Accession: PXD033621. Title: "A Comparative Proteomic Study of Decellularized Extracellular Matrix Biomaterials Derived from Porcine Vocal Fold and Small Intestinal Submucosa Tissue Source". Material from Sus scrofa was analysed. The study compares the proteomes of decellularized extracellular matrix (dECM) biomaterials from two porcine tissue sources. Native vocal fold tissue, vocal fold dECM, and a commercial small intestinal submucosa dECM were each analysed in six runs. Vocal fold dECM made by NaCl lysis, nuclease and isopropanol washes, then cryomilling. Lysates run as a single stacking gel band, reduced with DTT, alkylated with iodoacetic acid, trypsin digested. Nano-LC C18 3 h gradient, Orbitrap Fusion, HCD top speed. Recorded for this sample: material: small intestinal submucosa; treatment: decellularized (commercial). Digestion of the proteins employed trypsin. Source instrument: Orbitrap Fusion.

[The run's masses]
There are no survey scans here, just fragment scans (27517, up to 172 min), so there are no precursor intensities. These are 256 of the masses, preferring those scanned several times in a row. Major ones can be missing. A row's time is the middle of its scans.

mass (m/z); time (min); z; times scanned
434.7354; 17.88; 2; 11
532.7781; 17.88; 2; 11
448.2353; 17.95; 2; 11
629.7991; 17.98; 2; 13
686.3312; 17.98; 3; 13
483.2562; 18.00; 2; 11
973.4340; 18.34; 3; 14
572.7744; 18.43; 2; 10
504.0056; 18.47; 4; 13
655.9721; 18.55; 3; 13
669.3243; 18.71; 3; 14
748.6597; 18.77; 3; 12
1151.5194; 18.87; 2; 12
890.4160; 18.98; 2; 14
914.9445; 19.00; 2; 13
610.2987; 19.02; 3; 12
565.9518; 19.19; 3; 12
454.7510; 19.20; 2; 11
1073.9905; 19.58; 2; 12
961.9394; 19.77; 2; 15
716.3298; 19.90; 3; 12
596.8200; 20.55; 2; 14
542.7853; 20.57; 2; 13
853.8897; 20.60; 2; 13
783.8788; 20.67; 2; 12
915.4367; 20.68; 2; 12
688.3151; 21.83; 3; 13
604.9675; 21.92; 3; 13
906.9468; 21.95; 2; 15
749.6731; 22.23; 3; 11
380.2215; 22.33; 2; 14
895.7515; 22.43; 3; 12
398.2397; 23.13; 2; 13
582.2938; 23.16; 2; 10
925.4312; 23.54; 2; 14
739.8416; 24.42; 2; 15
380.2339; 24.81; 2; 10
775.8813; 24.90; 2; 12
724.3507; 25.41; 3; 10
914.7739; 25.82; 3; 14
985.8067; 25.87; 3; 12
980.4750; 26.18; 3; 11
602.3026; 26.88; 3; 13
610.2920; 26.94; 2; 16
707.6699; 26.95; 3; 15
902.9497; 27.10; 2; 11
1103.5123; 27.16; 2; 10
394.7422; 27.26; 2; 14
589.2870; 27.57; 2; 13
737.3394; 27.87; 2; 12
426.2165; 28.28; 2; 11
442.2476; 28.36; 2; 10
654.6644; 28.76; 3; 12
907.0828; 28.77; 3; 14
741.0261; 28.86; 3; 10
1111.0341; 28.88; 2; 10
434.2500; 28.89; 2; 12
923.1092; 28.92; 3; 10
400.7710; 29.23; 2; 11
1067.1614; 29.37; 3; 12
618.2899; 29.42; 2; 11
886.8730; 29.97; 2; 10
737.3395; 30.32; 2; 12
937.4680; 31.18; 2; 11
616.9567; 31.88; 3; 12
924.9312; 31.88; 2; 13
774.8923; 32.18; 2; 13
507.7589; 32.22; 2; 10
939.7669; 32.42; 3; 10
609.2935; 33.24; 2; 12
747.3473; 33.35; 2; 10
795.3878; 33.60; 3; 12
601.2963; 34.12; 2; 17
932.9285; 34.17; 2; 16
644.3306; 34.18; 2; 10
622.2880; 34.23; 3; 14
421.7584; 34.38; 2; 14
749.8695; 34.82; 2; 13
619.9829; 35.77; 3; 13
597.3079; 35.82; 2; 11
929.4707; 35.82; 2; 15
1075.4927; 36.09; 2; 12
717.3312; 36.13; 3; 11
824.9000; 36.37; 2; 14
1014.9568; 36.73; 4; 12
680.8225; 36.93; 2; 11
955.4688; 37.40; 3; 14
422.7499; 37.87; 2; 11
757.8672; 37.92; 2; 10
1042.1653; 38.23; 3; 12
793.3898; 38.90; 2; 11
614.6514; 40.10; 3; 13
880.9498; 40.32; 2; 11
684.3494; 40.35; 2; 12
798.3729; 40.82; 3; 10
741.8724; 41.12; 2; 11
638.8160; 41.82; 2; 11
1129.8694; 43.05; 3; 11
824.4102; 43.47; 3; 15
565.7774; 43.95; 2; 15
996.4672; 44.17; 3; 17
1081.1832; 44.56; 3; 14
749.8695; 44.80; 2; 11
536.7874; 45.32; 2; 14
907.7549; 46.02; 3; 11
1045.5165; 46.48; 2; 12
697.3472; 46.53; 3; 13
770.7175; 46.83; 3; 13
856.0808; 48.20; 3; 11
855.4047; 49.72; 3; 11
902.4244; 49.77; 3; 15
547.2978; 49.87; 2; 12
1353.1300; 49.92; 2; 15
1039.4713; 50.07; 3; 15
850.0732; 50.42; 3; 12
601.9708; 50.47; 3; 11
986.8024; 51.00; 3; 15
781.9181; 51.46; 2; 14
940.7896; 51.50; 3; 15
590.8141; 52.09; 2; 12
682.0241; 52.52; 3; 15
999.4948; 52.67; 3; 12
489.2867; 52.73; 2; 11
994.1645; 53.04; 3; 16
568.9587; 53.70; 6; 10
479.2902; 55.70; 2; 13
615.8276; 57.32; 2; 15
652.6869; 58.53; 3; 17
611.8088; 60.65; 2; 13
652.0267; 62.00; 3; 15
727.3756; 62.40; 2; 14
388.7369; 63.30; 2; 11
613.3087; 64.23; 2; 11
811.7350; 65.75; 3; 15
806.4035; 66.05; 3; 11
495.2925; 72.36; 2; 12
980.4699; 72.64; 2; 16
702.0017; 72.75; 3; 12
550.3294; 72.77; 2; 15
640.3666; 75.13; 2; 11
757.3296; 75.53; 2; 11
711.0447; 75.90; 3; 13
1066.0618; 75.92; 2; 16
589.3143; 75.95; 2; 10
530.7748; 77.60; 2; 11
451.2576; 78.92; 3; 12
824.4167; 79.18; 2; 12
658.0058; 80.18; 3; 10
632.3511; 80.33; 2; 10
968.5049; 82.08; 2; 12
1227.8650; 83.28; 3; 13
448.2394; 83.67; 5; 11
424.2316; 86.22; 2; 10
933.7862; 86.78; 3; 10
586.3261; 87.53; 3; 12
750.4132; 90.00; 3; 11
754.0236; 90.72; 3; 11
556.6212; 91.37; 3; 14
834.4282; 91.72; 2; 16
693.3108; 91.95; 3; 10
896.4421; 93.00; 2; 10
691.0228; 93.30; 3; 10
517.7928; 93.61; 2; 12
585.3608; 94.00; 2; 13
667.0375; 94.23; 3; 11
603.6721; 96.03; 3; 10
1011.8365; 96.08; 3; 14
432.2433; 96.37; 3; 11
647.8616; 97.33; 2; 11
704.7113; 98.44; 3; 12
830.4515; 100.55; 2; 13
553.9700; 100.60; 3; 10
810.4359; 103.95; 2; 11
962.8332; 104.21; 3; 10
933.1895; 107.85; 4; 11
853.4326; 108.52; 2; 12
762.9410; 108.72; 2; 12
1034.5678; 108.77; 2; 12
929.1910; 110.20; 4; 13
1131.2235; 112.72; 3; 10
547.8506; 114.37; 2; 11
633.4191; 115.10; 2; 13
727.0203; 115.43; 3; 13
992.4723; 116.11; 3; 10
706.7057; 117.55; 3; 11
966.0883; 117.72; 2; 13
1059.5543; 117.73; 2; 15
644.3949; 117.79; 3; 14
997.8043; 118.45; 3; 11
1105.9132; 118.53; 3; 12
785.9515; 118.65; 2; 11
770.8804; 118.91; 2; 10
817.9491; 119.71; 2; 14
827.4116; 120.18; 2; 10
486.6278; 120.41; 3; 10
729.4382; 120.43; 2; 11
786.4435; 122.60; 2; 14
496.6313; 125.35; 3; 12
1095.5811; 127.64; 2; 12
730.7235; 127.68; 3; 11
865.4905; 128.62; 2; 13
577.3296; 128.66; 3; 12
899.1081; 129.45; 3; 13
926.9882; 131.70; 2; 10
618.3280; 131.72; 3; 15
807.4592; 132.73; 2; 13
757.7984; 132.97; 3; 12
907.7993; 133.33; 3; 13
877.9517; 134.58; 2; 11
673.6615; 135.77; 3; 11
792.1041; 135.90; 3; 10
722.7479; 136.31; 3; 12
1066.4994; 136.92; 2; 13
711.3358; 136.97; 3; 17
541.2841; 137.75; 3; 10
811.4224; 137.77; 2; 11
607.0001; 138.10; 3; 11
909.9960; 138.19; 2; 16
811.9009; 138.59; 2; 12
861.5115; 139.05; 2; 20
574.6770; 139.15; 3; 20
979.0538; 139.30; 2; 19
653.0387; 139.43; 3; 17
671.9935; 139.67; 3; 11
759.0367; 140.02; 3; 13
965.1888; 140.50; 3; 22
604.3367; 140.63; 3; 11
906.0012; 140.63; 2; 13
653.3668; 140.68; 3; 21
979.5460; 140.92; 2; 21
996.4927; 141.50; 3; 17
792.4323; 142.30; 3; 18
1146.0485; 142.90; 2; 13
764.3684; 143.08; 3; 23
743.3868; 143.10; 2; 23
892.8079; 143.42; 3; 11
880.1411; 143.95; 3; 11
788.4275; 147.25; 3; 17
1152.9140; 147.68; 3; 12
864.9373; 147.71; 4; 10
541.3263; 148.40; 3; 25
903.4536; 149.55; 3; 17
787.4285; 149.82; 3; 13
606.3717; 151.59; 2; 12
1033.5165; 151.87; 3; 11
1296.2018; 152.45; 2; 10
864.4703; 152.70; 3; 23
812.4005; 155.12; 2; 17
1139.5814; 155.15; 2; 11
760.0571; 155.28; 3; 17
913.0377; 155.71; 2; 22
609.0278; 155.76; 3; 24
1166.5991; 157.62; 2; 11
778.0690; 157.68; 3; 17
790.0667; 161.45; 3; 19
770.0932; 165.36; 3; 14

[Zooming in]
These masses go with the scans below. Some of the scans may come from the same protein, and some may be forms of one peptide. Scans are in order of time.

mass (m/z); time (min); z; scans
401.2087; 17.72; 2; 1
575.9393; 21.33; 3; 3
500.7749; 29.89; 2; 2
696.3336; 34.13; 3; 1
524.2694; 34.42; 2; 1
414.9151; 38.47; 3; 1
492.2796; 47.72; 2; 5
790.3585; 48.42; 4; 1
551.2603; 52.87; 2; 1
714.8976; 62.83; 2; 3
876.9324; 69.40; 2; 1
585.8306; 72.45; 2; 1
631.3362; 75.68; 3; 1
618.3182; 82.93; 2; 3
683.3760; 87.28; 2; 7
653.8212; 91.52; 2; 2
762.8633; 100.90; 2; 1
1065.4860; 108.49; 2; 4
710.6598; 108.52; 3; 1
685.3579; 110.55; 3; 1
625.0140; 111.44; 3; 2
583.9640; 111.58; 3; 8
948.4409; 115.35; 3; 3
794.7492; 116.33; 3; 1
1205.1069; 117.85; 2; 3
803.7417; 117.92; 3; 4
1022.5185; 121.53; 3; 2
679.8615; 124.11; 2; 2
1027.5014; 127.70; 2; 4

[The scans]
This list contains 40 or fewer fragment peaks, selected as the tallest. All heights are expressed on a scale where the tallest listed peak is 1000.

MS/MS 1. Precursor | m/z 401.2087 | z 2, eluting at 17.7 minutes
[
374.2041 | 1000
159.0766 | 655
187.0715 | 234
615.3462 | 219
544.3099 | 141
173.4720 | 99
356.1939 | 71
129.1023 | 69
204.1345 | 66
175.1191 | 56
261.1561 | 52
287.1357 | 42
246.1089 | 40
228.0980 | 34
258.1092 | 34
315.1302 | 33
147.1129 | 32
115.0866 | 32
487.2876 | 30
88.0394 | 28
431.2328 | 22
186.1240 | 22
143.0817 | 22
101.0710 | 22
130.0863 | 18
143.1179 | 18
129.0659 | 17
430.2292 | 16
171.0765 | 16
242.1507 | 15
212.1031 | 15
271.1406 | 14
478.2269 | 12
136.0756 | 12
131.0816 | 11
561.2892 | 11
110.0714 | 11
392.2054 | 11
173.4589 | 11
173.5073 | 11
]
Candidates:
- GEAGAP(ox)GVK (low)
Matched peaks: 159.0766 [a_2]; 187.0715 [b_2]; 615.3462 [y_7]; 544.3099 [y_6]; 129.1023 [y_1-H2O]; 287.1357 [a_4]; 258.1092 [b_3]; 315.1302 [b_4]; 147.1129 [y_1]; 487.2876 [y_5]; 143.0817 [internal-P(ox)G-CO]; 101.0710 [internal-AG-CO]; 130.0863 [y_1-NH3]; 129.0659 [internal-AG]; 171.0765 [internal-P(ox)G]; 392.2054 [precursor-H2O++]

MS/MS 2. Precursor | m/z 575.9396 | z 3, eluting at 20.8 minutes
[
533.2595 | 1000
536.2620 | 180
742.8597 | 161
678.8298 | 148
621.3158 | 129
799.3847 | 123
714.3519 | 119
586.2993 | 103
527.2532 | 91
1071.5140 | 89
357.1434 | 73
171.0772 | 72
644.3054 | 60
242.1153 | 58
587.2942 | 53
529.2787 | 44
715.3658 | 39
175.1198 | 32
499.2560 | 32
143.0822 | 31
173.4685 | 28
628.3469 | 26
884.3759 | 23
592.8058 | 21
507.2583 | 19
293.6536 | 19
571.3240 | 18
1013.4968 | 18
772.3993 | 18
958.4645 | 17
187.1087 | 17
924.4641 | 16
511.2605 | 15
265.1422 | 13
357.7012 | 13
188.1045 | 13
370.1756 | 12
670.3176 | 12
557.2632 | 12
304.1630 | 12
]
Candidates:
- DGETGAASLP(ox)GPAGPAGER (very low)
Matched peaks: 586.2993 [y_6]; 529.2787 [y_5]; 175.1198 [y_1]; 293.6536 [y_6++]; 924.4641 [y_10]; 511.2605 [y_5-H2O]; 265.1422 [y_5++]; 304.1630 [y_2]

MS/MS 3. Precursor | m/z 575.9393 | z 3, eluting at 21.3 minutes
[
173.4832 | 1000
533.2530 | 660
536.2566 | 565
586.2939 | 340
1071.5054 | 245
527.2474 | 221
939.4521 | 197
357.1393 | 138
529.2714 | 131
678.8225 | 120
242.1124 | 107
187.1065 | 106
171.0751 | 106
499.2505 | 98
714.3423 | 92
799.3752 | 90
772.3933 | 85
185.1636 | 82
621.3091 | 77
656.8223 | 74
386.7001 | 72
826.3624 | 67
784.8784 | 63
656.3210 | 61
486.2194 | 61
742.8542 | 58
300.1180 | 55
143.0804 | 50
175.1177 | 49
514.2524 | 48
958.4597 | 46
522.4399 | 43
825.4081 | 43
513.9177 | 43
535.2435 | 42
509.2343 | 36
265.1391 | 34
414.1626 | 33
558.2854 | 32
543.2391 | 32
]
Candidates:
- DGETGAASLP(ox)GPAGPAGER (very low)
Matched peaks: 586.2939 [y_6]; 529.2714 [y_5]; 175.1177 [y_1]; 265.1391 [y_5++]

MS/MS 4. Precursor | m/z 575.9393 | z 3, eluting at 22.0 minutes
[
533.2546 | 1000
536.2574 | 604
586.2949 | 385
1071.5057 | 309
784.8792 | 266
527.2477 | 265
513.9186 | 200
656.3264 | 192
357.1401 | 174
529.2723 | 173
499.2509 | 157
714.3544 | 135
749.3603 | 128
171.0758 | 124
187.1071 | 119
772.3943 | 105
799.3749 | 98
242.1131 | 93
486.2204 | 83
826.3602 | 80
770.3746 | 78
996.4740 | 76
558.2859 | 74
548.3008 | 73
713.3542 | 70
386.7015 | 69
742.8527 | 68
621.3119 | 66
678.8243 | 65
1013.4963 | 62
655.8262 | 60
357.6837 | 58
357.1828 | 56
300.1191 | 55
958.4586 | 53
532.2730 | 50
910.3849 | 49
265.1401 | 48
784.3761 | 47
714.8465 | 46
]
Candidates:
- DGETGAASLP(ox)GPAGPAGER (very low)
- DGETGAASLPGP(ox)AGPAGER (very low)
Matched peaks (top candidate): 586.2949 [y_6]; 529.2723 [y_5]; 265.1401 [y_5++]

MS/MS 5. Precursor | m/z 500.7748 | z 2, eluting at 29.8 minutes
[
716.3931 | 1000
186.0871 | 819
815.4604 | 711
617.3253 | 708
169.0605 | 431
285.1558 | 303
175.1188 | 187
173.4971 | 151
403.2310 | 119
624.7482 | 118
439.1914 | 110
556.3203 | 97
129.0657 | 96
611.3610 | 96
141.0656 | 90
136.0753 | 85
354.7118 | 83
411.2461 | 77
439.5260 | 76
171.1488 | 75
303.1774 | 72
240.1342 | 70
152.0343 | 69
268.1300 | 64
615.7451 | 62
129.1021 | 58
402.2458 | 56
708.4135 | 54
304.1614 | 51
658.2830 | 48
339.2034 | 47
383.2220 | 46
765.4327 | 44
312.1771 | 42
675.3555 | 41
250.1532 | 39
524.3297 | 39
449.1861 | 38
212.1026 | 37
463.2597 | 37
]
Candidates:
- GQVVDVVER (high)
Matched peaks: 716.3931 [y_6]; 186.0871 [b_2]; 815.4604 [y_7]; 617.3253 [y_5]; 169.0605 [b_2-NH3]; 285.1558 [b_3]; 175.1188 [y_1]; 403.2310 [y_3]; 268.1300 [b_3-NH3]; 304.1614 [y_2]; 463.2597 [y_8-H2O++]

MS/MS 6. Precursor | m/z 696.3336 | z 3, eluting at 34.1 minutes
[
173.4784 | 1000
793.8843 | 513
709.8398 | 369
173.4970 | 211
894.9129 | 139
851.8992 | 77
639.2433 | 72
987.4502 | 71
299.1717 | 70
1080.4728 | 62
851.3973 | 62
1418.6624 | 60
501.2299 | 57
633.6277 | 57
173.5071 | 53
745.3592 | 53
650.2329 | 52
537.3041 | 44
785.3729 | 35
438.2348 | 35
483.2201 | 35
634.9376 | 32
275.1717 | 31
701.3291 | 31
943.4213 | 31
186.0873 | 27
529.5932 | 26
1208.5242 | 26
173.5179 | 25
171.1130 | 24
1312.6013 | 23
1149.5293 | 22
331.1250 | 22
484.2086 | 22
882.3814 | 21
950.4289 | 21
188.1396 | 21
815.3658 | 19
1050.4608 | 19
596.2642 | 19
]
Candidates:
- LGQSDPAPLQHQM(diox)DVYQK (fairly high)
Matched peaks: 793.8843 [y_13++]; 709.8398 [y_11++]; 894.9129 [y_15++]; 851.8992 [y_14++ isotope]; 987.4502 [y_17++]; 299.1717 [b_3]; 1080.4728 [y_8]; 851.3973 [y_14++]; 1418.6624 [y_11]; 501.2299 [b_5]; 745.3592 [y_12++]; 537.3041 [y_4]; 785.3729 [y_13-NH3++]; 438.2348 [y_3]; 483.2201 [b_5-H2O]; 275.1717 [y_2]; 701.3291 [y_11-NH3++]; 943.4213 [y_7]; 186.0873 [internal-GQ]; 1208.5242 [y_9]; 171.1130 [b_2]; 331.1250 [internal-QSD]; 484.2086 [b_5-NH3]; 950.4289 [y_16-NH3++]; 815.3658 [y_6]; 596.2642 [y_9-NH3++]

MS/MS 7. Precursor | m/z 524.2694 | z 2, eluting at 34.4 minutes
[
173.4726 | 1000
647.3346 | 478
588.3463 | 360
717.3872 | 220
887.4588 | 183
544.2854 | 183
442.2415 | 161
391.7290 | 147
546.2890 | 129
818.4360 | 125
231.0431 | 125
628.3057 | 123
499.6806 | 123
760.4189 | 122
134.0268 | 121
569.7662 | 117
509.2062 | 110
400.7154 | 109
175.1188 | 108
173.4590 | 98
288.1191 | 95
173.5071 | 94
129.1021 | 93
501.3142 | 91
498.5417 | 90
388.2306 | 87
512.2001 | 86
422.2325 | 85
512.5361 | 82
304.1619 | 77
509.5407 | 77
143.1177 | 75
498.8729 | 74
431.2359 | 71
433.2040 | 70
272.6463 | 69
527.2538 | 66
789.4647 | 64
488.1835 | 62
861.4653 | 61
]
Candidates:
- ADTLTLEER (high)
Matched peaks: 647.3346 [y_5]; 546.2890 [y_4]; 760.4189 [y_6]; 175.1188 [y_1]; 288.1191 [b_3]; 422.2325 [y_7-H2O++]; 304.1619 [y_2]; 431.2359 [y_7++]; 433.2040 [y_3]; 861.4653 [y_7]

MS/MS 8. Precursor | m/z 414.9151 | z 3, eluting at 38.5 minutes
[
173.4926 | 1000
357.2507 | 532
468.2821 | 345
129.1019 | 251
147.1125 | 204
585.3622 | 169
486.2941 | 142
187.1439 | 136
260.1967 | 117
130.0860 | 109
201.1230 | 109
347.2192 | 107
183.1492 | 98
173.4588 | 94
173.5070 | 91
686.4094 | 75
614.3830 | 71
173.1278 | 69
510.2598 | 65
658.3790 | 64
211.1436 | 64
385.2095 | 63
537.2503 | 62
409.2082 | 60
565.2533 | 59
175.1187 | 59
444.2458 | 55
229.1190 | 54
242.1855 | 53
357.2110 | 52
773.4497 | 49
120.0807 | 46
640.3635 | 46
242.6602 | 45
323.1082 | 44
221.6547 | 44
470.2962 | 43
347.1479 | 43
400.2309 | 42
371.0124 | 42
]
Candidates:
- IKDLSTVEPLK (high)
Matched peaks: 357.2507 [y_3]; 468.2821 [y_4-H2O]; 129.1019 [y_1-H2O]; 147.1125 [y_1]; 585.3622 [y_5]; 486.2941 [y_4]; 260.1967 [y_2]; 130.0860 [y_1-NH3]; 201.1230 [internal-LS]; 183.1492 [internal-PL-CO]; 686.4094 [y_6]; 173.1278 [internal-LS-CO]; 658.3790 [b_6]; 211.1436 [internal-PL]; 444.2458 [internal-KDLS]; 229.1190 [internal-DL]; 242.1855 [b_2]; 357.2110 [b_3]; 773.4497 [y_7]; 640.3635 [b_6-H2O]; 470.2962 [b_4]

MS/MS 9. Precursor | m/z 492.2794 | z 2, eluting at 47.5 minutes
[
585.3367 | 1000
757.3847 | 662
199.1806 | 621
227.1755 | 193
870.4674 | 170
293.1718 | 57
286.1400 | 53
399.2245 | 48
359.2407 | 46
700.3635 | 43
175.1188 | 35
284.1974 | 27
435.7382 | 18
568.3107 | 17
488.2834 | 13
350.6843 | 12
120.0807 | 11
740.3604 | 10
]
Candidates:
- ILGDPEALR (high)
Matched peaks: 585.3367 [y_5]; 757.3847 [y_7]; 199.1806 [a_2]; 227.1755 [b_2]; 870.4674 [y_8]; 293.1718 [y_5++]; 286.1400 [internal-LGD]; 399.2245 [b_4]; 359.2407 [y_3]; 700.3635 [y_6]; 175.1188 [y_1]; 284.1974 [b_3]; 435.7382 [y_8++]; 568.3107 [y_5-NH3]; 488.2834 [y_4]; 350.6843 [y_6++]; 740.3604 [y_7-NH3]

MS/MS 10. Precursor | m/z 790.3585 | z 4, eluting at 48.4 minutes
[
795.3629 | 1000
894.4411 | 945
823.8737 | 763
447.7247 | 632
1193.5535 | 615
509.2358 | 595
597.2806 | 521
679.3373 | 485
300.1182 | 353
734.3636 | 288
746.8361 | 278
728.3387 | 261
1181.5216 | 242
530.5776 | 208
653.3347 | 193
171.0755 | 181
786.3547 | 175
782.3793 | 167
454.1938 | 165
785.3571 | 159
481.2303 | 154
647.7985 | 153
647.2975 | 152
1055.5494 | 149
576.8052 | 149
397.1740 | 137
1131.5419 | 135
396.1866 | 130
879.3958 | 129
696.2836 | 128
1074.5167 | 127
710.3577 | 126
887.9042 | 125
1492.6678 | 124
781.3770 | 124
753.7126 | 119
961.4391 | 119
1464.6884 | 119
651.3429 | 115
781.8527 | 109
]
Candidates: unassigned

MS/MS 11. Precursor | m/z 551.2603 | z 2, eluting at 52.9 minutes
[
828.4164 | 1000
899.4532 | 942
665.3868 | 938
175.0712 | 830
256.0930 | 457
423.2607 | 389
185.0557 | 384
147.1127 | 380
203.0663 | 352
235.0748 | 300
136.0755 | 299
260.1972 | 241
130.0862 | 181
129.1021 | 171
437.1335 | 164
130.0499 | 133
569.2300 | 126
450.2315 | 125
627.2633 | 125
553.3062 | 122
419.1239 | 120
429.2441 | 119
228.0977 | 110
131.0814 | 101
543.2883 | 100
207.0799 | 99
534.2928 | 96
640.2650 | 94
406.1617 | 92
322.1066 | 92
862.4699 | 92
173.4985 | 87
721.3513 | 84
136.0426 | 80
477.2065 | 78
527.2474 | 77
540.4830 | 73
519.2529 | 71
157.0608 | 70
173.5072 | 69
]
Candidates:
- DSAM(diox)LEYLK (fairly high)
Matched peaks: 828.4164 [y_6]; 899.4532 [y_7]; 665.3868 [y_5]; 175.0712 [a_2]; 256.0930 [b_3-H2O]; 423.2607 [y_3]; 185.0557 [b_2-H2O]; 147.1127 [y_1]; 203.0663 [b_2]; 235.0748 [internal-AM(diox)]; 136.0755 [imm Y]; 260.1972 [y_2]; 130.0862 [y_1-NH3]; 129.1021 [y_1-H2O]; 437.1335 [b_4]; 569.2300 [internal-M(diox)LEY]; 450.2315 [y_7++]; 419.1239 [b_4-H2O]; 207.0799 [internal-AM(diox)-CO]; 534.2928 [y_4-H2O]; 406.1617 [internal-M(diox)LE]; 322.1066 [internal-SAM(diox)]

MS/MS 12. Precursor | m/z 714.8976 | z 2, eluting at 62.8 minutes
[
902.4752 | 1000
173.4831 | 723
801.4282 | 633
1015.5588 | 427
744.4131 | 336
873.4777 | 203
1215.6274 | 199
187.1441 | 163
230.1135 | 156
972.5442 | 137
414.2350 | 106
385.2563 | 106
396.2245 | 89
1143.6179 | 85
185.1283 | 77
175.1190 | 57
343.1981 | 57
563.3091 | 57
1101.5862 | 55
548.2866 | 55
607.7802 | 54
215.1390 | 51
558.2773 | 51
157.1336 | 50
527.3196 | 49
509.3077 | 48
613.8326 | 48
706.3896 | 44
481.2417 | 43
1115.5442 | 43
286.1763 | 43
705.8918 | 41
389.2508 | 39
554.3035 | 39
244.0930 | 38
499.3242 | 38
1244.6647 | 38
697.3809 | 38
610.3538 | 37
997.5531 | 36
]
Candidates:
- LATQLTGPVM(diox)PIR (fairly high)
Matched peaks: 902.4752 [y_8]; 801.4282 [y_7]; 1015.5588 [y_9]; 744.4131 [y_6]; 187.1441 [internal-LT-CO]; 230.1135 [internal-TQ]; 414.2350 [b_4]; 385.2563 [y_3]; 396.2245 [b_4-H2O]; 1143.6179 [y_10]; 185.1283 [b_2]; 175.1190 [y_1]; 343.1981 [internal-TQL]; 563.3091 [y_10-H2O++]; 548.2866 [y_4]; 215.1390 [internal-LT]; 157.1336 [a_2]; 527.3196 [b_5]; 509.3077 [b_5-H2O]; 613.8326 [y_11-H2O++]; 706.3896 [precursor-NH3++]; 286.1763 [b_3]; 705.8918 [precursor-H2O++]; 499.3242 [a_5]; 1244.6647 [y_11]; 610.3538 [b_6-H2O]; 997.5531 [y_9-H2O]

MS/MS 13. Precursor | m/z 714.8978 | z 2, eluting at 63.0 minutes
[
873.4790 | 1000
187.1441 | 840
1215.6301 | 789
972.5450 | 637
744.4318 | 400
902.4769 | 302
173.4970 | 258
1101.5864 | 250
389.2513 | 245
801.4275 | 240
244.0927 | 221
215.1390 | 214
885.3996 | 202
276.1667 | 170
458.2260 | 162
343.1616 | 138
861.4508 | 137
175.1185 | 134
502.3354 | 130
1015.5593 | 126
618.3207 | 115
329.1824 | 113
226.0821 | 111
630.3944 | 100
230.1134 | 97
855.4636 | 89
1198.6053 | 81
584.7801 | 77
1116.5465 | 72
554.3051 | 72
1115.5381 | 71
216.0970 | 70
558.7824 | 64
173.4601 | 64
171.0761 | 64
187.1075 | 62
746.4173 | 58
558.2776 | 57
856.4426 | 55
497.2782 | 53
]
Candidates:
- LATQLTGP(ox)VM(ox)PIR (very low)
- LATQLTGPVM(ox)P(ox)IR (very low)
- LATQLTGP(ox)VMP(ox)IR (very low)
Matched peaks (top candidate): 902.4769 [y_8]; 801.4275 [y_7]; 175.1185 [y_1]; 1015.5593 [y_9]

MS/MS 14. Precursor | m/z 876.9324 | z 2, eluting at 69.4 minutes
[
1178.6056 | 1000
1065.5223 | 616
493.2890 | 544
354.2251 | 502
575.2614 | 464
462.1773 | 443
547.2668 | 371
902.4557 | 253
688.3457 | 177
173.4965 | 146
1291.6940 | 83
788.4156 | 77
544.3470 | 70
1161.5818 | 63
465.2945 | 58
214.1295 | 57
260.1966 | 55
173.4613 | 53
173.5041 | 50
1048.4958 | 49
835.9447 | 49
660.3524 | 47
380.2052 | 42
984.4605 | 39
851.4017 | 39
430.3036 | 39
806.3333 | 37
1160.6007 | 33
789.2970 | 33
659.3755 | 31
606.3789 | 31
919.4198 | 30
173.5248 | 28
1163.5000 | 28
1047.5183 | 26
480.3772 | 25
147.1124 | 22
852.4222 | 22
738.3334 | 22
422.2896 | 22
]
Candidates:
- RGPC(triox)IIYNEDNGIIK (fairly high)
Matched peaks: 1178.6056 [y_10]; 1065.5223 [y_9]; 575.2614 [b_5]; 462.1773 [b_4]; 547.2668 [a_5]; 902.4557 [y_8]; 688.3457 [b_6]; 1291.6940 [y_11]; 788.4156 [y_7]; 544.3470 [y_5]; 1161.5818 [y_10-NH3]; 214.1295 [b_2]; 260.1966 [y_2]; 1048.4958 [y_9-NH3]; 660.3524 [a_6]; 851.4017 [b_7]; 430.3036 [y_4]; 1160.6007 [y_10-H2O]; 659.3755 [y_6]; 1047.5183 [y_9-H2O]; 147.1124 [y_1]; 738.3334 [b_13-H2O++]

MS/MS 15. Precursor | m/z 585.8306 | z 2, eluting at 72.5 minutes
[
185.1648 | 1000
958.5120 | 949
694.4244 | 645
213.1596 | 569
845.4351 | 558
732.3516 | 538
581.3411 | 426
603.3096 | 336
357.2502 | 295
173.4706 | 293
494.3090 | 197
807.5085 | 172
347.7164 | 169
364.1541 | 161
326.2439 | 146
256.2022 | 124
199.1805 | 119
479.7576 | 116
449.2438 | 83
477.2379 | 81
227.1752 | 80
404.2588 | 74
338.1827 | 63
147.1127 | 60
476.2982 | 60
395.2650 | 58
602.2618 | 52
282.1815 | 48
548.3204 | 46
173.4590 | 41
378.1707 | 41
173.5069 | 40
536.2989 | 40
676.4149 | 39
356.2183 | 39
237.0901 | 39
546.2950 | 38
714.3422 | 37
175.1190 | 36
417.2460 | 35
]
Candidates:
- VIC(triox)ILSHPIK (fairly high)
Matched peaks: 185.1648 [a_2]; 958.5120 [y_8]; 694.4244 [y_6]; 213.1596 [b_2]; 581.3411 [y_5]; 357.2502 [y_3]; 494.3090 [y_4]; 807.5085 [y_7]; 347.7164 [y_6++]; 364.1541 [b_3]; 199.1805 [internal-IL-CO]; 479.7576 [y_8++]; 449.2438 [a_4]; 477.2379 [b_4]; 227.1752 [internal-IL]; 404.2588 [y_7++]; 338.1827 [internal-LSH]; 147.1127 [y_1]; 476.2982 [y_4-H2O]; 378.1707 [internal-IC(triox)I]; 536.2989 [y_9++]; 676.4149 [y_6-H2O]

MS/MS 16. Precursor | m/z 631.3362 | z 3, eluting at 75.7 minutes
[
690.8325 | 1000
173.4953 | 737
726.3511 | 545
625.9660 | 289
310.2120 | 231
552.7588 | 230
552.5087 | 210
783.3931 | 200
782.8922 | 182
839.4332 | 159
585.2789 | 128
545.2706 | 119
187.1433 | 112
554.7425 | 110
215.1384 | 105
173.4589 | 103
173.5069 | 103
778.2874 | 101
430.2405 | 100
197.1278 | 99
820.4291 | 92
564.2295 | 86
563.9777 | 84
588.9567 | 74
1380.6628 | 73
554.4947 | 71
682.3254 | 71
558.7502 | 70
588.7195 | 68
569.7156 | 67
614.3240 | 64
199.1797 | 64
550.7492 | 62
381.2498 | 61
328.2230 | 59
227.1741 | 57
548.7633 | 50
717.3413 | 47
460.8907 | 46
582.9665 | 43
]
Candidates:
- LTLLAPM(diox)NSVFKDGTPR (low)
Matched peaks: 690.8325 [y_12++]; 726.3511 [y_13++]; 310.2120 [b_3-H2O]; 783.3931 [y_14++ isotope]; 782.8922 [y_14++]; 839.4332 [y_15++]; 545.2706 [y_5]; 187.1433 [a_2]; 215.1384 [b_2]; 430.2405 [y_4]; 197.1278 [b_2-H2O]; 820.4291 [y_7]; 1380.6628 [y_12]; 682.3254 [y_12-NH3++]; 199.1797 [internal-LL-CO]; 328.2230 [b_3]; 227.1741 [internal-LL]; 717.3413 [y_13-H2O++]

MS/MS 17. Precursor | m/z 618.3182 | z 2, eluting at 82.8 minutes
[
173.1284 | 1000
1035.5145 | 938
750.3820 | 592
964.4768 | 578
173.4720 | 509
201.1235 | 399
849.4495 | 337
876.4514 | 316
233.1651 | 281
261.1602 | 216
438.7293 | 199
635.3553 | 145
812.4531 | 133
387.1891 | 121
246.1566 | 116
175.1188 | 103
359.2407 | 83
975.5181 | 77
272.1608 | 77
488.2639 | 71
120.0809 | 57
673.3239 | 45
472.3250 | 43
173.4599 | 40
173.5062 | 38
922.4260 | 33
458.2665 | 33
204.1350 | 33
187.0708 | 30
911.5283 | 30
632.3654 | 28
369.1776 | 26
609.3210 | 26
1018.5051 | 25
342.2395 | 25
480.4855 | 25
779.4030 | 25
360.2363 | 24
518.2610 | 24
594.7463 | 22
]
Candidates:
- SLADVDM(diox)ILAR (fairly high)
Matched peaks: 173.1284 [a_2]; 1035.5145 [y_9]; 750.3820 [y_6]; 964.4768 [y_8]; 201.1235 [b_2]; 849.4495 [y_7]; 635.3553 [y_5]; 387.1891 [b_4]; 246.1566 [y_2]; 175.1188 [y_1]; 359.2407 [y_3]; 272.1608 [b_3]; 472.3250 [y_4]; 187.0708 [internal-AD]; 369.1776 [b_4-H2O]; 518.2610 [y_9++]

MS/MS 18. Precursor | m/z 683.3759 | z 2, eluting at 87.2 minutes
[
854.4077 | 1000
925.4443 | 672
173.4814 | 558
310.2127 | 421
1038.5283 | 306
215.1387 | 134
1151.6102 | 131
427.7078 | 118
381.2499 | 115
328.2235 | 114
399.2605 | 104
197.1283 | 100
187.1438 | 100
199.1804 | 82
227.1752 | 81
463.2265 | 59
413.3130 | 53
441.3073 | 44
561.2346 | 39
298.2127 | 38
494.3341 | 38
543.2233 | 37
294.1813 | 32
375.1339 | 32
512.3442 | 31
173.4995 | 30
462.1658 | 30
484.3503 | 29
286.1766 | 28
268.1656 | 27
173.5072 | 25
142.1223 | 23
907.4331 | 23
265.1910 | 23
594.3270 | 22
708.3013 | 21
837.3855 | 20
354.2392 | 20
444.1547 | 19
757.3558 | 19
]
Candidates:
- LTLLAPM(diox)NSVFK (fairly high)
Matched peaks: 854.4077 [y_7]; 925.4443 [y_8]; 310.2127 [b_3-H2O]; 1038.5283 [y_9]; 215.1387 [b_2]; 1151.6102 [y_10]; 427.7078 [y_7++]; 328.2235 [b_3]; 399.2605 [internal-TLLA]; 197.1283 [b_2-H2O]; 187.1438 [a_2]; 199.1804 [internal-LL-CO]; 227.1752 [internal-LL]; 463.2265 [y_8++]; 413.3130 [a_4]; 441.3073 [b_4]; 561.2346 [internal-PM(diox)NSV]; 298.2127 [internal-LLA]; 494.3341 [b_5-H2O]; 294.1813 [y_2]; 375.1339 [internal-PM(diox)N]; 512.3442 [b_5]; 462.1658 [internal-PM(diox)NS]; 484.3503 [a_5]; 907.4331 [y_8-H2O]; 594.3270 [y_5]; 708.3013 [internal-PM(diox)NSVF]; 837.3855 [y_7-NH3]; 757.3558 [y_6]

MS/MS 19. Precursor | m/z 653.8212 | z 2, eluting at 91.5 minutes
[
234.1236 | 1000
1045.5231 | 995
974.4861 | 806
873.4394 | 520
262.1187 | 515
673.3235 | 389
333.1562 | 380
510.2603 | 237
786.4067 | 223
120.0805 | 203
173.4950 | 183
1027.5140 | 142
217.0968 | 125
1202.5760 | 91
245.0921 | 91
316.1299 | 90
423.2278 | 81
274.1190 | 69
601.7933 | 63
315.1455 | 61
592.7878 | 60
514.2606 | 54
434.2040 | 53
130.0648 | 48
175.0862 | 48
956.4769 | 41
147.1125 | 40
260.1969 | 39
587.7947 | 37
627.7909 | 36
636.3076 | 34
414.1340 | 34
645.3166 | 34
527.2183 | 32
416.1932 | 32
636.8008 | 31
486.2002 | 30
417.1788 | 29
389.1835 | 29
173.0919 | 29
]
Candidates:
- NFATSLYSM(diox)IK (fairly high)
Matched peaks: 234.1236 [a_2]; 1045.5231 [y_9]; 974.4861 [y_8]; 873.4394 [y_7]; 262.1187 [b_2]; 673.3235 [y_5]; 333.1562 [b_3]; 510.2603 [y_4]; 786.4067 [y_6]; 120.0805 [imm F]; 1027.5140 [y_9-H2O]; 245.0921 [b_2-NH3]; 316.1299 [b_3-NH3]; 423.2278 [y_3]; 315.1455 [b_3-H2O]; 514.2606 [y_9-H2O++]; 434.2040 [b_4]; 956.4769 [y_8-H2O]; 147.1125 [y_1]; 260.1969 [y_2]; 587.7947 [y_10-H2O++]; 414.1340 [internal-YSM(diox)]; 527.2183 [internal-LYSM(diox)]; 416.1932 [b_4-H2O]; 417.1788 [b_4-NH3]; 173.0919 [internal-AT]

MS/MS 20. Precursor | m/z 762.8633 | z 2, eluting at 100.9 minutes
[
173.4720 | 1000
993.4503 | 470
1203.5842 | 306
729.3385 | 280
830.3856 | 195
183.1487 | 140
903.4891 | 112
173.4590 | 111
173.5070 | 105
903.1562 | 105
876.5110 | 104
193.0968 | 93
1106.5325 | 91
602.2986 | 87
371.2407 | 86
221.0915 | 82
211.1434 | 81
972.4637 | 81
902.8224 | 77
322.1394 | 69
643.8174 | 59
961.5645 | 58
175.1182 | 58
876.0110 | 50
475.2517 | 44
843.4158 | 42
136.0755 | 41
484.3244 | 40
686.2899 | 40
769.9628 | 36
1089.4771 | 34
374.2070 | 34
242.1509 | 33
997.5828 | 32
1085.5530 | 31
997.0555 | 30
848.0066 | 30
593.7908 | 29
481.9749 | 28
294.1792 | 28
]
Candidates:
- GYTPIYTP(ox)FFM(ox)R (medium)
Matched peaks: 993.4503 [y_7]; 729.3385 [y_5]; 830.3856 [y_6]; 183.1487 [internal-PI-CO]; 193.0968 [a_2]; 1106.5325 [y_8]; 602.2986 [y_9++]; 221.0915 [b_2]; 211.1434 [internal-PI]; 322.1394 [b_3]; 643.8174 [y_10-H2O++]; 175.1182 [y_1]; 475.2517 [internal-YTPI]; 136.0755 [imm Y]; 374.2070 [internal-PIY]

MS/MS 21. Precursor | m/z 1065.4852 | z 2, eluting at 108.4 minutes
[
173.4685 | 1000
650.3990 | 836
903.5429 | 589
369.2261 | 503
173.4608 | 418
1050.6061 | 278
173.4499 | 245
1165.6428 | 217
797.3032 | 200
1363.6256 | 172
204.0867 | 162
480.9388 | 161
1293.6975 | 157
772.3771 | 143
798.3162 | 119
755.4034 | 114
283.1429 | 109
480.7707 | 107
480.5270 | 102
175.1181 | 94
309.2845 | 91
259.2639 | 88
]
Candidates:
- YFSYDC(cm)GADFPGVPLAPPR (fairly high)
Matched peaks: 650.3990 [y_6]; 903.5429 [y_9]; 369.2261 [y_3]; 1050.6061 [y_10]; 1165.6428 [y_11]; 1293.6975 [y_13]; 283.1429 [a_2]; 175.1181 [y_1]

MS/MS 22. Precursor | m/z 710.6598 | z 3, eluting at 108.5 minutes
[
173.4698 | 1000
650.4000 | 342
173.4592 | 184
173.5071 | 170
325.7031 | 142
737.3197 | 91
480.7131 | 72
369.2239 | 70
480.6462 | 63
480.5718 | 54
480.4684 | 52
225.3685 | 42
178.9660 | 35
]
Candidates:
- YFSYDC(cm)GADFPGVPLAPPR (low)
Matched peaks: 650.4000 [y_6]; 325.7031 [y_6++]; 369.2239 [y_3]

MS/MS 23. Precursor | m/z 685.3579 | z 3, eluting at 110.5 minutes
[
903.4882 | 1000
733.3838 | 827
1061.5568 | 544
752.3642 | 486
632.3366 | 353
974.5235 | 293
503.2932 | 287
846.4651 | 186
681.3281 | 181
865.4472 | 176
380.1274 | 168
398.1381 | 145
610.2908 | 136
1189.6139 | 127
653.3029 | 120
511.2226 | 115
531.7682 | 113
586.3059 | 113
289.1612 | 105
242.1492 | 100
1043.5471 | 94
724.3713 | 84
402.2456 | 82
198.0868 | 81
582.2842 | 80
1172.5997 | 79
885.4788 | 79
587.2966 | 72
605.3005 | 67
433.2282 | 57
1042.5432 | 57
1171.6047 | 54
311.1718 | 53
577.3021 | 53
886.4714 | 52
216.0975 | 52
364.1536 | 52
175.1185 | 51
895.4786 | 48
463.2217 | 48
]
Candidates:
- FSM(diox)LVAAIQSAGLTETLNR (fairly high)
Matched peaks: 903.4882 [y_8]; 733.3838 [y_6]; 1061.5568 [y_10]; 752.3642 [b_7]; 632.3366 [y_5]; 974.5235 [y_9]; 503.2932 [y_4]; 846.4651 [y_7]; 681.3281 [b_6]; 865.4472 [b_8]; 380.1274 [b_3-H2O]; 398.1381 [b_3]; 610.2908 [b_5]; 1189.6139 [y_11]; 511.2226 [b_4]; 586.3059 [y_11-H2O++]; 289.1612 [y_2]; 242.1492 [internal-IQ]; 1043.5471 [y_10-H2O]; 724.3713 [a_7]; 402.2456 [y_3]; 198.0868 [internal-QS-H2O]; 1172.5997 [y_11-NH3]; 885.4788 [y_8-H2O]; 1171.6047 [y_11-H2O]; 216.0975 [internal-QS]; 364.1536 [internal-SM(diox)L]; 175.1185 [y_1]; 463.2217 [internal-SM(diox)LV]

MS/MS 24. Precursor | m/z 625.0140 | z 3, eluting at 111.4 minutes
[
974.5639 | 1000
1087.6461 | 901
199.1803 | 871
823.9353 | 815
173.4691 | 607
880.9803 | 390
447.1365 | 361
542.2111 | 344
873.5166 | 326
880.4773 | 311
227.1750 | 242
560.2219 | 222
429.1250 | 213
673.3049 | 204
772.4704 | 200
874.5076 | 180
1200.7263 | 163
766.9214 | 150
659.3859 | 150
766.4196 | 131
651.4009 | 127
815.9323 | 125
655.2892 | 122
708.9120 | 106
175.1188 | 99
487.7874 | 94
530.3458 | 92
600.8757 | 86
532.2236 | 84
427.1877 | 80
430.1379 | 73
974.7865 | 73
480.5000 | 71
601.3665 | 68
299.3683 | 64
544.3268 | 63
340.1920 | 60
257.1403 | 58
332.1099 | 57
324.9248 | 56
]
Candidates:
- ILDDDTIITTLENLKR (high)
Matched peaks: 974.5639 [y_8]; 1087.6461 [y_9]; 199.1803 [a_2]; 823.9353 [y_14++]; 880.9803 [y_15++ isotope]; 447.1365 [internal-DDDT]; 873.5166 [y_7]; 880.4773 [y_15++]; 227.1750 [b_2]; 673.3049 [b_6]; 772.4704 [y_6]; 1200.7263 [y_10]; 766.9214 [y_13++ isotope]; 659.3859 [y_5]; 766.4196 [y_13++]; 651.4009 [y_11++]; 655.2892 [b_6-H2O]; 708.9120 [y_12++]; 175.1188 [y_1]; 487.7874 [y_8++]; 530.3458 [y_4]; 600.8757 [y_10++]; 544.3268 [y_9++]; 332.1099 [internal-DDT]

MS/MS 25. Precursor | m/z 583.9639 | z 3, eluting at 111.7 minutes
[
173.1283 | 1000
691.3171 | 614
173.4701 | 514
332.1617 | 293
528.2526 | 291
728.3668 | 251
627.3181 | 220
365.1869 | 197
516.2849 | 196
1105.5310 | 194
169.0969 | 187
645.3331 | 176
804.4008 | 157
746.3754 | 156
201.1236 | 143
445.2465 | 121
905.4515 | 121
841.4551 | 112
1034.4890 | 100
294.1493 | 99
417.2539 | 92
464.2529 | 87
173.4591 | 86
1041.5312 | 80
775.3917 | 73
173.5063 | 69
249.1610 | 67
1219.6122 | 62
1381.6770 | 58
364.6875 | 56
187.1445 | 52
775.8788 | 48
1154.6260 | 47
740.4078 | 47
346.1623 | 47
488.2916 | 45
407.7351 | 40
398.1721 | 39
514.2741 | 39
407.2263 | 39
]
Candidates:
- SIPAYLAETLYYAM(ox)K (high)
Matched peaks: 173.1283 [a_2]; 691.3171 [y_5]; 332.1617 [internal-PAY]; 528.2526 [y_4]; 627.3181 [y_5-CH4SO]; 365.1869 [y_3]; 516.2849 [internal-PAYLA]; 1105.5310 [y_9]; 169.0969 [internal-PA]; 645.3331 [internal-PAYLAE]; 804.4008 [y_6]; 201.1236 [b_2]; 445.2465 [internal-IPAY]; 905.4515 [y_7]; 841.4551 [y_7-CH4SO]; 1034.4890 [y_8]; 294.1493 [y_2]; 464.2529 [y_4-CH4SO]; 1041.5312 [y_9-CH4SO]; 775.3917 [y_13++]; 1381.6770 [y_11]; 740.4078 [y_6-CH4SO]; 346.1623 [y_5++]; 398.1721 [internal-YYA]; 514.2741 [b_5-H2O]

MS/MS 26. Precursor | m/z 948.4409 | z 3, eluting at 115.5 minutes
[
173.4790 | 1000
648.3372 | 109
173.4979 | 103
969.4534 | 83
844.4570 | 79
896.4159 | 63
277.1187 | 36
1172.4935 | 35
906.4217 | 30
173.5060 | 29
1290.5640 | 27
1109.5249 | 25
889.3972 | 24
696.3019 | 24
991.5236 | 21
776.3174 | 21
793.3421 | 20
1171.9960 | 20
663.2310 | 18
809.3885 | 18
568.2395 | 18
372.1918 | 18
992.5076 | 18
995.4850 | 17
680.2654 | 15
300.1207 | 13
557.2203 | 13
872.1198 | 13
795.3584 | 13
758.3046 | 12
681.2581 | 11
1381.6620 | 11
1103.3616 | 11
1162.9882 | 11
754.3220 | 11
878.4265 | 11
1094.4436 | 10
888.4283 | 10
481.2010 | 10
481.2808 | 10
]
Candidates:
- SSEM(diox)NVLIPTEGGDFNEFPVPEQFK (very low)
Matched peaks: 648.3372 [y_5]; 969.4534 [y_17++]; 844.4570 [y_7]; 906.4217 [b_8]; 889.3972 [b_8-NH3]; 991.5236 [y_8]; 776.3174 [b_7-NH3]; 793.3421 [b_7]; 663.2310 [b_6-NH3]; 680.2654 [b_6]; 557.2203 [internal-PTEGGD]; 1381.6620 [y_11]; 878.4265 [a_8]; 888.4283 [b_8-H2O]

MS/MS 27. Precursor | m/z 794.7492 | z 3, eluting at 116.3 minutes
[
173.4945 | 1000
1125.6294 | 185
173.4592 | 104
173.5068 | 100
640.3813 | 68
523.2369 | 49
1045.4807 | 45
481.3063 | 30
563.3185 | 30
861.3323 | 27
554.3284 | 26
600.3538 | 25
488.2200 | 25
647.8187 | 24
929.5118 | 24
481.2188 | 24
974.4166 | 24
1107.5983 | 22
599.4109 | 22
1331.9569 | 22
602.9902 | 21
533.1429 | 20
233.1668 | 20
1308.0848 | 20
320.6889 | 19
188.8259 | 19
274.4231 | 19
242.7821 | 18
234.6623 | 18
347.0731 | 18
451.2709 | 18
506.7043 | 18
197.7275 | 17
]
Candidates:
- DSGM(ox)PSGAAAIAVLPVTLDTPLNR (fairly high)
Matched peaks: 1125.6294 [y_10]; 1045.4807 [b_12]; 563.3185 [y_10++]; 861.3323 [b_10]; 600.3538 [y_5]; 929.5118 [y_8]; 974.4166 [b_11]; 1107.5983 [y_10-H2O]

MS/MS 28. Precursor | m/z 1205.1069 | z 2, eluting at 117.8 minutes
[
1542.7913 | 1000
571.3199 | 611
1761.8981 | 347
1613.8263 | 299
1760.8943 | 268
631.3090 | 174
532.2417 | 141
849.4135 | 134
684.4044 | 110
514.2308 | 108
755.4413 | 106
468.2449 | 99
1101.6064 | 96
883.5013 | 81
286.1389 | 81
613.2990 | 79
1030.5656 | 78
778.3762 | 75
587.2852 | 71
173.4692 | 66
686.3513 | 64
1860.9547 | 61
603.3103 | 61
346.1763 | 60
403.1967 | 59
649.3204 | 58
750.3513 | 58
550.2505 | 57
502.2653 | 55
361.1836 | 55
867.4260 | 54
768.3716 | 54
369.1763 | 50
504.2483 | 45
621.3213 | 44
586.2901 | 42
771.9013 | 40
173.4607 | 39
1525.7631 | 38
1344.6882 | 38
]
Candidates:
- EGVYTVFAPTNEAFQALPLGER (high)
Matched peaks: 1542.7913 [y_14]; 571.3199 [y_5]; 1761.8981 [y_16 isotope]; 1613.8263 [y_15]; 1760.8943 [y_16]; 631.3090 [b_6-H2O]; 532.2417 [b_5-H2O]; 849.4135 [b_8-H2O]; 684.4044 [y_6]; 755.4413 [y_7]; 1101.6064 [y_10]; 883.5013 [y_8]; 286.1389 [b_3]; 1030.5656 [y_9]; 778.3762 [b_7-H2O]; 649.3204 [b_6]; 550.2505 [b_5]; 361.1836 [y_3]; 867.4260 [b_8]; 621.3213 [a_6]; 771.9013 [y_14++]; 1525.7631 [y_14-NH3]; 1344.6882 [y_12]

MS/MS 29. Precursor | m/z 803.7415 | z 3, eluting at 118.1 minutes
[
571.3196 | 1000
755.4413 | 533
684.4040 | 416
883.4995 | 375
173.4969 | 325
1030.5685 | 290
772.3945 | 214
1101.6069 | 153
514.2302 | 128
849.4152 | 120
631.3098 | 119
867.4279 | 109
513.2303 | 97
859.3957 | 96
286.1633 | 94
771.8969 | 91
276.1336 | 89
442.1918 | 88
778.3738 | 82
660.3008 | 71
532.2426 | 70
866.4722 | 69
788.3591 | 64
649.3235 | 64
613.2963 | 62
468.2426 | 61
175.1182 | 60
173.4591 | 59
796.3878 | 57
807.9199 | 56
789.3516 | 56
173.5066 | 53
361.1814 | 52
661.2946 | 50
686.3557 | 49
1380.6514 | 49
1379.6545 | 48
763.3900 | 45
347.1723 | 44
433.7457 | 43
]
The same neutral mass as scan 28, in a different charge state and at about the same time. The peaks in common include scan 28's y_3, y_5, y_6, y_7, y_8, y_9, y_10 and y_14++.
Candidates:
- EGVYTVFAPTNEAFQALPLGER (high)
Matched peaks: 571.3196 [y_5]; 755.4413 [y_7]; 684.4040 [y_6]; 883.4995 [y_8]; 1030.5685 [y_9]; 1101.6069 [y_10]; 849.4152 [b_8-H2O]; 631.3098 [b_6-H2O]; 867.4279 [b_8]; 513.2303 [internal-PTNEA]; 286.1633 [y_5++]; 771.8969 [y_14++]; 276.1336 [internal-FQ]; 442.1918 [internal-PTNE]; 778.3738 [b_7-H2O]; 660.3008 [internal-PTNEAF]; 532.2426 [b_5-H2O]; 866.4722 [y_8-NH3]; 649.3235 [b_6]; 175.1182 [y_1]; 796.3878 [b_7]; 361.1814 [y_3]; 1380.6514 [b_13 isotope]; 1379.6545 [b_13]; 763.3900 [y_14-NH3++]; 347.1723 [internal-AFQ]

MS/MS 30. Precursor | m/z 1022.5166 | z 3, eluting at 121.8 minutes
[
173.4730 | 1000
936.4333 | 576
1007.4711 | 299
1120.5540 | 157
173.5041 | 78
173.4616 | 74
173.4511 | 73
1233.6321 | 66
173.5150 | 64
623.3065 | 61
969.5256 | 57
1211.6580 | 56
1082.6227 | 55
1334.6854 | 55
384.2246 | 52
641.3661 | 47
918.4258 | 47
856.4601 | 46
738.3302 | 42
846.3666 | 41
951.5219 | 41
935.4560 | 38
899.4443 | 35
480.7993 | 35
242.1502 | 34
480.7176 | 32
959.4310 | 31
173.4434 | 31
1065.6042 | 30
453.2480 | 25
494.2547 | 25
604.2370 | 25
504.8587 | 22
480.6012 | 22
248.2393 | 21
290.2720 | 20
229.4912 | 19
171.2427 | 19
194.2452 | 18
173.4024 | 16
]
Candidates:
- AAVAASGLNTLLEGDGQYTLLAPTN(deam)EAFEK (high)
Matched peaks: 936.4333 [y_8]; 1007.4711 [y_9]; 1120.5540 [y_10]; 1233.6321 [y_11]; 623.3065 [y_5]; 969.5256 [b_11]; 1211.6580 [b_13]; 1082.6227 [b_12]; 1334.6854 [y_12]; 384.2246 [b_5]; 641.3661 [b_8]; 918.4258 [y_8-H2O]; 856.4601 [b_10]; 738.3302 [y_6]; 951.5219 [b_11-H2O]; 899.4443 [y_16++]; 242.1502 [b_3]; 1065.6042 [b_12-NH3]; 453.2480 [b_6-H2O]; 494.2547 [y_4]

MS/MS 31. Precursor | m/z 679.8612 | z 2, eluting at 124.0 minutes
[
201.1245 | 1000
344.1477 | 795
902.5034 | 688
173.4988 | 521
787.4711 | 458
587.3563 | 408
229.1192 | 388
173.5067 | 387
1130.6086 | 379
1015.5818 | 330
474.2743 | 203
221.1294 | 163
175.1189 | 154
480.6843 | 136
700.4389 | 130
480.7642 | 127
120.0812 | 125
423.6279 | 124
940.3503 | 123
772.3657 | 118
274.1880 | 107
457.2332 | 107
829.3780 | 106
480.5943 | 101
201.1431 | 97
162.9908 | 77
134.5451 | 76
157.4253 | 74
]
Candidates:
- DLDLDSIIAEVR (high)
Matched peaks: 201.1245 [a_2]; 344.1477 [b_3]; 902.5034 [y_8]; 787.4711 [y_7]; 587.3563 [y_5]; 229.1192 [b_2]; 1130.6086 [y_10]; 1015.5818 [y_9]; 474.2743 [y_4]; 175.1189 [y_1]; 700.4389 [y_6]; 772.3657 [b_7]; 274.1880 [y_2]; 457.2332 [b_4]

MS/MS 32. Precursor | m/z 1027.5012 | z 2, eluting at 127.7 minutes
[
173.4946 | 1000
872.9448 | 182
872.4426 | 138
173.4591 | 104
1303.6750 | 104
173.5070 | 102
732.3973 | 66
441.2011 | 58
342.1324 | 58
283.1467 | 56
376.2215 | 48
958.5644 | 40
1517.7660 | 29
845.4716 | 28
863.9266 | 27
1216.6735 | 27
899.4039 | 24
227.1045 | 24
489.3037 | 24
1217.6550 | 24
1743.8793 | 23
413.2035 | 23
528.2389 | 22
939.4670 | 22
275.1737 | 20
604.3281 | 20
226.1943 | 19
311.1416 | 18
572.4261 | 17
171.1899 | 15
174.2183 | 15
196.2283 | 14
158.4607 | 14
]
Candidates:
- FYPEDVSEELIQDITQK (high)
Matched peaks: 872.9448 [y_15++ isotope]; 872.4426 [y_15++]; 1303.6750 [y_11]; 732.3973 [y_6]; 441.2011 [internal-PEDV]; 342.1324 [internal-PED]; 283.1467 [a_2]; 376.2215 [y_3]; 958.5644 [y_8]; 1517.7660 [y_13]; 845.4716 [y_7]; 863.9266 [y_15-NH3++]; 1216.6735 [y_10]; 489.3037 [y_4]; 1743.8793 [y_15]; 275.1737 [y_2]; 604.3281 [y_5]; 311.1416 [b_2]

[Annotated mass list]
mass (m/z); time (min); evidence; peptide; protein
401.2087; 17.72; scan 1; GEAGAP(ox)GVK (uncertain); COL2A1, if the peptide is right
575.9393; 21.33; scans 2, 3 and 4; DGETGAASLP(ox)GPAGPAGER (only a guess); a variant or close relative of COL2A1, if the peptide is right
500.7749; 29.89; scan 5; GQVVDVVER; LAMB2
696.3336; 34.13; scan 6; LGQSDPAPLQHQM(diox)DVYQK; TKT
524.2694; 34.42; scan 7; ADTLTLEER; Septin-9 isoform b (A0A480MI58)
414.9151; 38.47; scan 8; IKDLSTVEPLK; Acidic leucine-rich nuclear phosphoprotein 32 family member (A0A8D1T3A8)
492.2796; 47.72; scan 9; ILGDPEALR; TGFBI
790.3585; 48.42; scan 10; not assigned; -
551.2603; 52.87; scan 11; DSAM(diox)LEYLK; Ezrin (A0A480UUL9)
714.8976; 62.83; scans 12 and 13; LATQLTGPVM(diox)PIR; 60S ribosomal protein L13 (A0A8D0RLQ4)
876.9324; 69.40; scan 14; RGPC(triox)IIYNEDNGIIK; RPL4
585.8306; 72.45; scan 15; VIC(triox)ILSHPIK; GDI2
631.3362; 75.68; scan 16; LTLLAPM(diox)NSVFKDGTPR (only a guess); TGFBI, if the peptide is right
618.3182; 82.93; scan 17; SLADVDM(diox)ILAR; LAMB2
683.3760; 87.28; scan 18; LTLLAPM(diox)NSVFK; TGFBI
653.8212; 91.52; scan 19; NFATSLYSM(diox)IK; Annexin (A0A8D0ZKN2)
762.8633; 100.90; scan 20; GYTPIYTP(ox)FFM(ox)R (uncertain); SARS1, if the peptide is right
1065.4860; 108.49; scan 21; YFSYDC(cm)GADFPGVPLAPPR; LAMB2
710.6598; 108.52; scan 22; YFSYDC(cm)GADFPGVPLAPPR (uncertain); LAMB2, if the peptide is right
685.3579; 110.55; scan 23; FSM(diox)LVAAIQSAGLTETLNR; TGFBI
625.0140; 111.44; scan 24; ILDDDTIITTLENLKR; Cytoplasmic dynein 1 heavy chain 1 (A0A480ITF4)
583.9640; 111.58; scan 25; SIPAYLAETLYYAM(ox)K; Annexin (A0A8D0ZKN2)
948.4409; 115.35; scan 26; SSEM(diox)NVLIPTEGGDFNEFPVPEQFK (only a guess); Adenylyl cyclase-associated protein (A0A480VUQ3), if the peptide is right
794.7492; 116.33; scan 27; DSGM(ox)PSGAAAIAVLPVTLDTPLNR; QDPR
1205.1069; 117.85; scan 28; EGVYTVFAPTNEAFQALPLGER; TGFBI
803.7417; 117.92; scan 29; EGVYTVFAPTNEAFQALPLGER; TGFBI
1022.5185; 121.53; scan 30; AAVAASGLNTLLEGDGQYTLLAPTN(deam)EAFEK; a variant or close relative of TGFBI
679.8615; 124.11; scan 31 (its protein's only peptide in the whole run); DLDLDSIIAEVR; KRT8 (or a close relative) (rests on one peptide)
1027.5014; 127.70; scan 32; FYPEDVSEELIQDITQK; Ezrin (A0A480UUL9)

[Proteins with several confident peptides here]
- Scans 5, 17 and 21: 3 peptides of Laminin subunit beta-2 (LAMB2, A0A8D0Q8X1). These scans cover residues 260-278, 659-667 and 1653-1663 of its 1886 residues. Scan 22 may belong here too.
- Scans 9, 18, 23, 28, 29 and 30: 5 peptides of Transforming growth factor-beta-induced protein ig-h3 (TGFBI, O11780) or of its close relatives. Scan 16 may belong here too.
- Scans 11 and 32: 2 peptides of Ezrin (A0A480UUL9). These scans cover residues 84-100 and 185-193 of its 600 residues.
- Scans 19 and 25: 2 peptides of Annexin (A0A8D0ZKN2). These scans cover residues 246-260 and 291-301 of its 321 residues.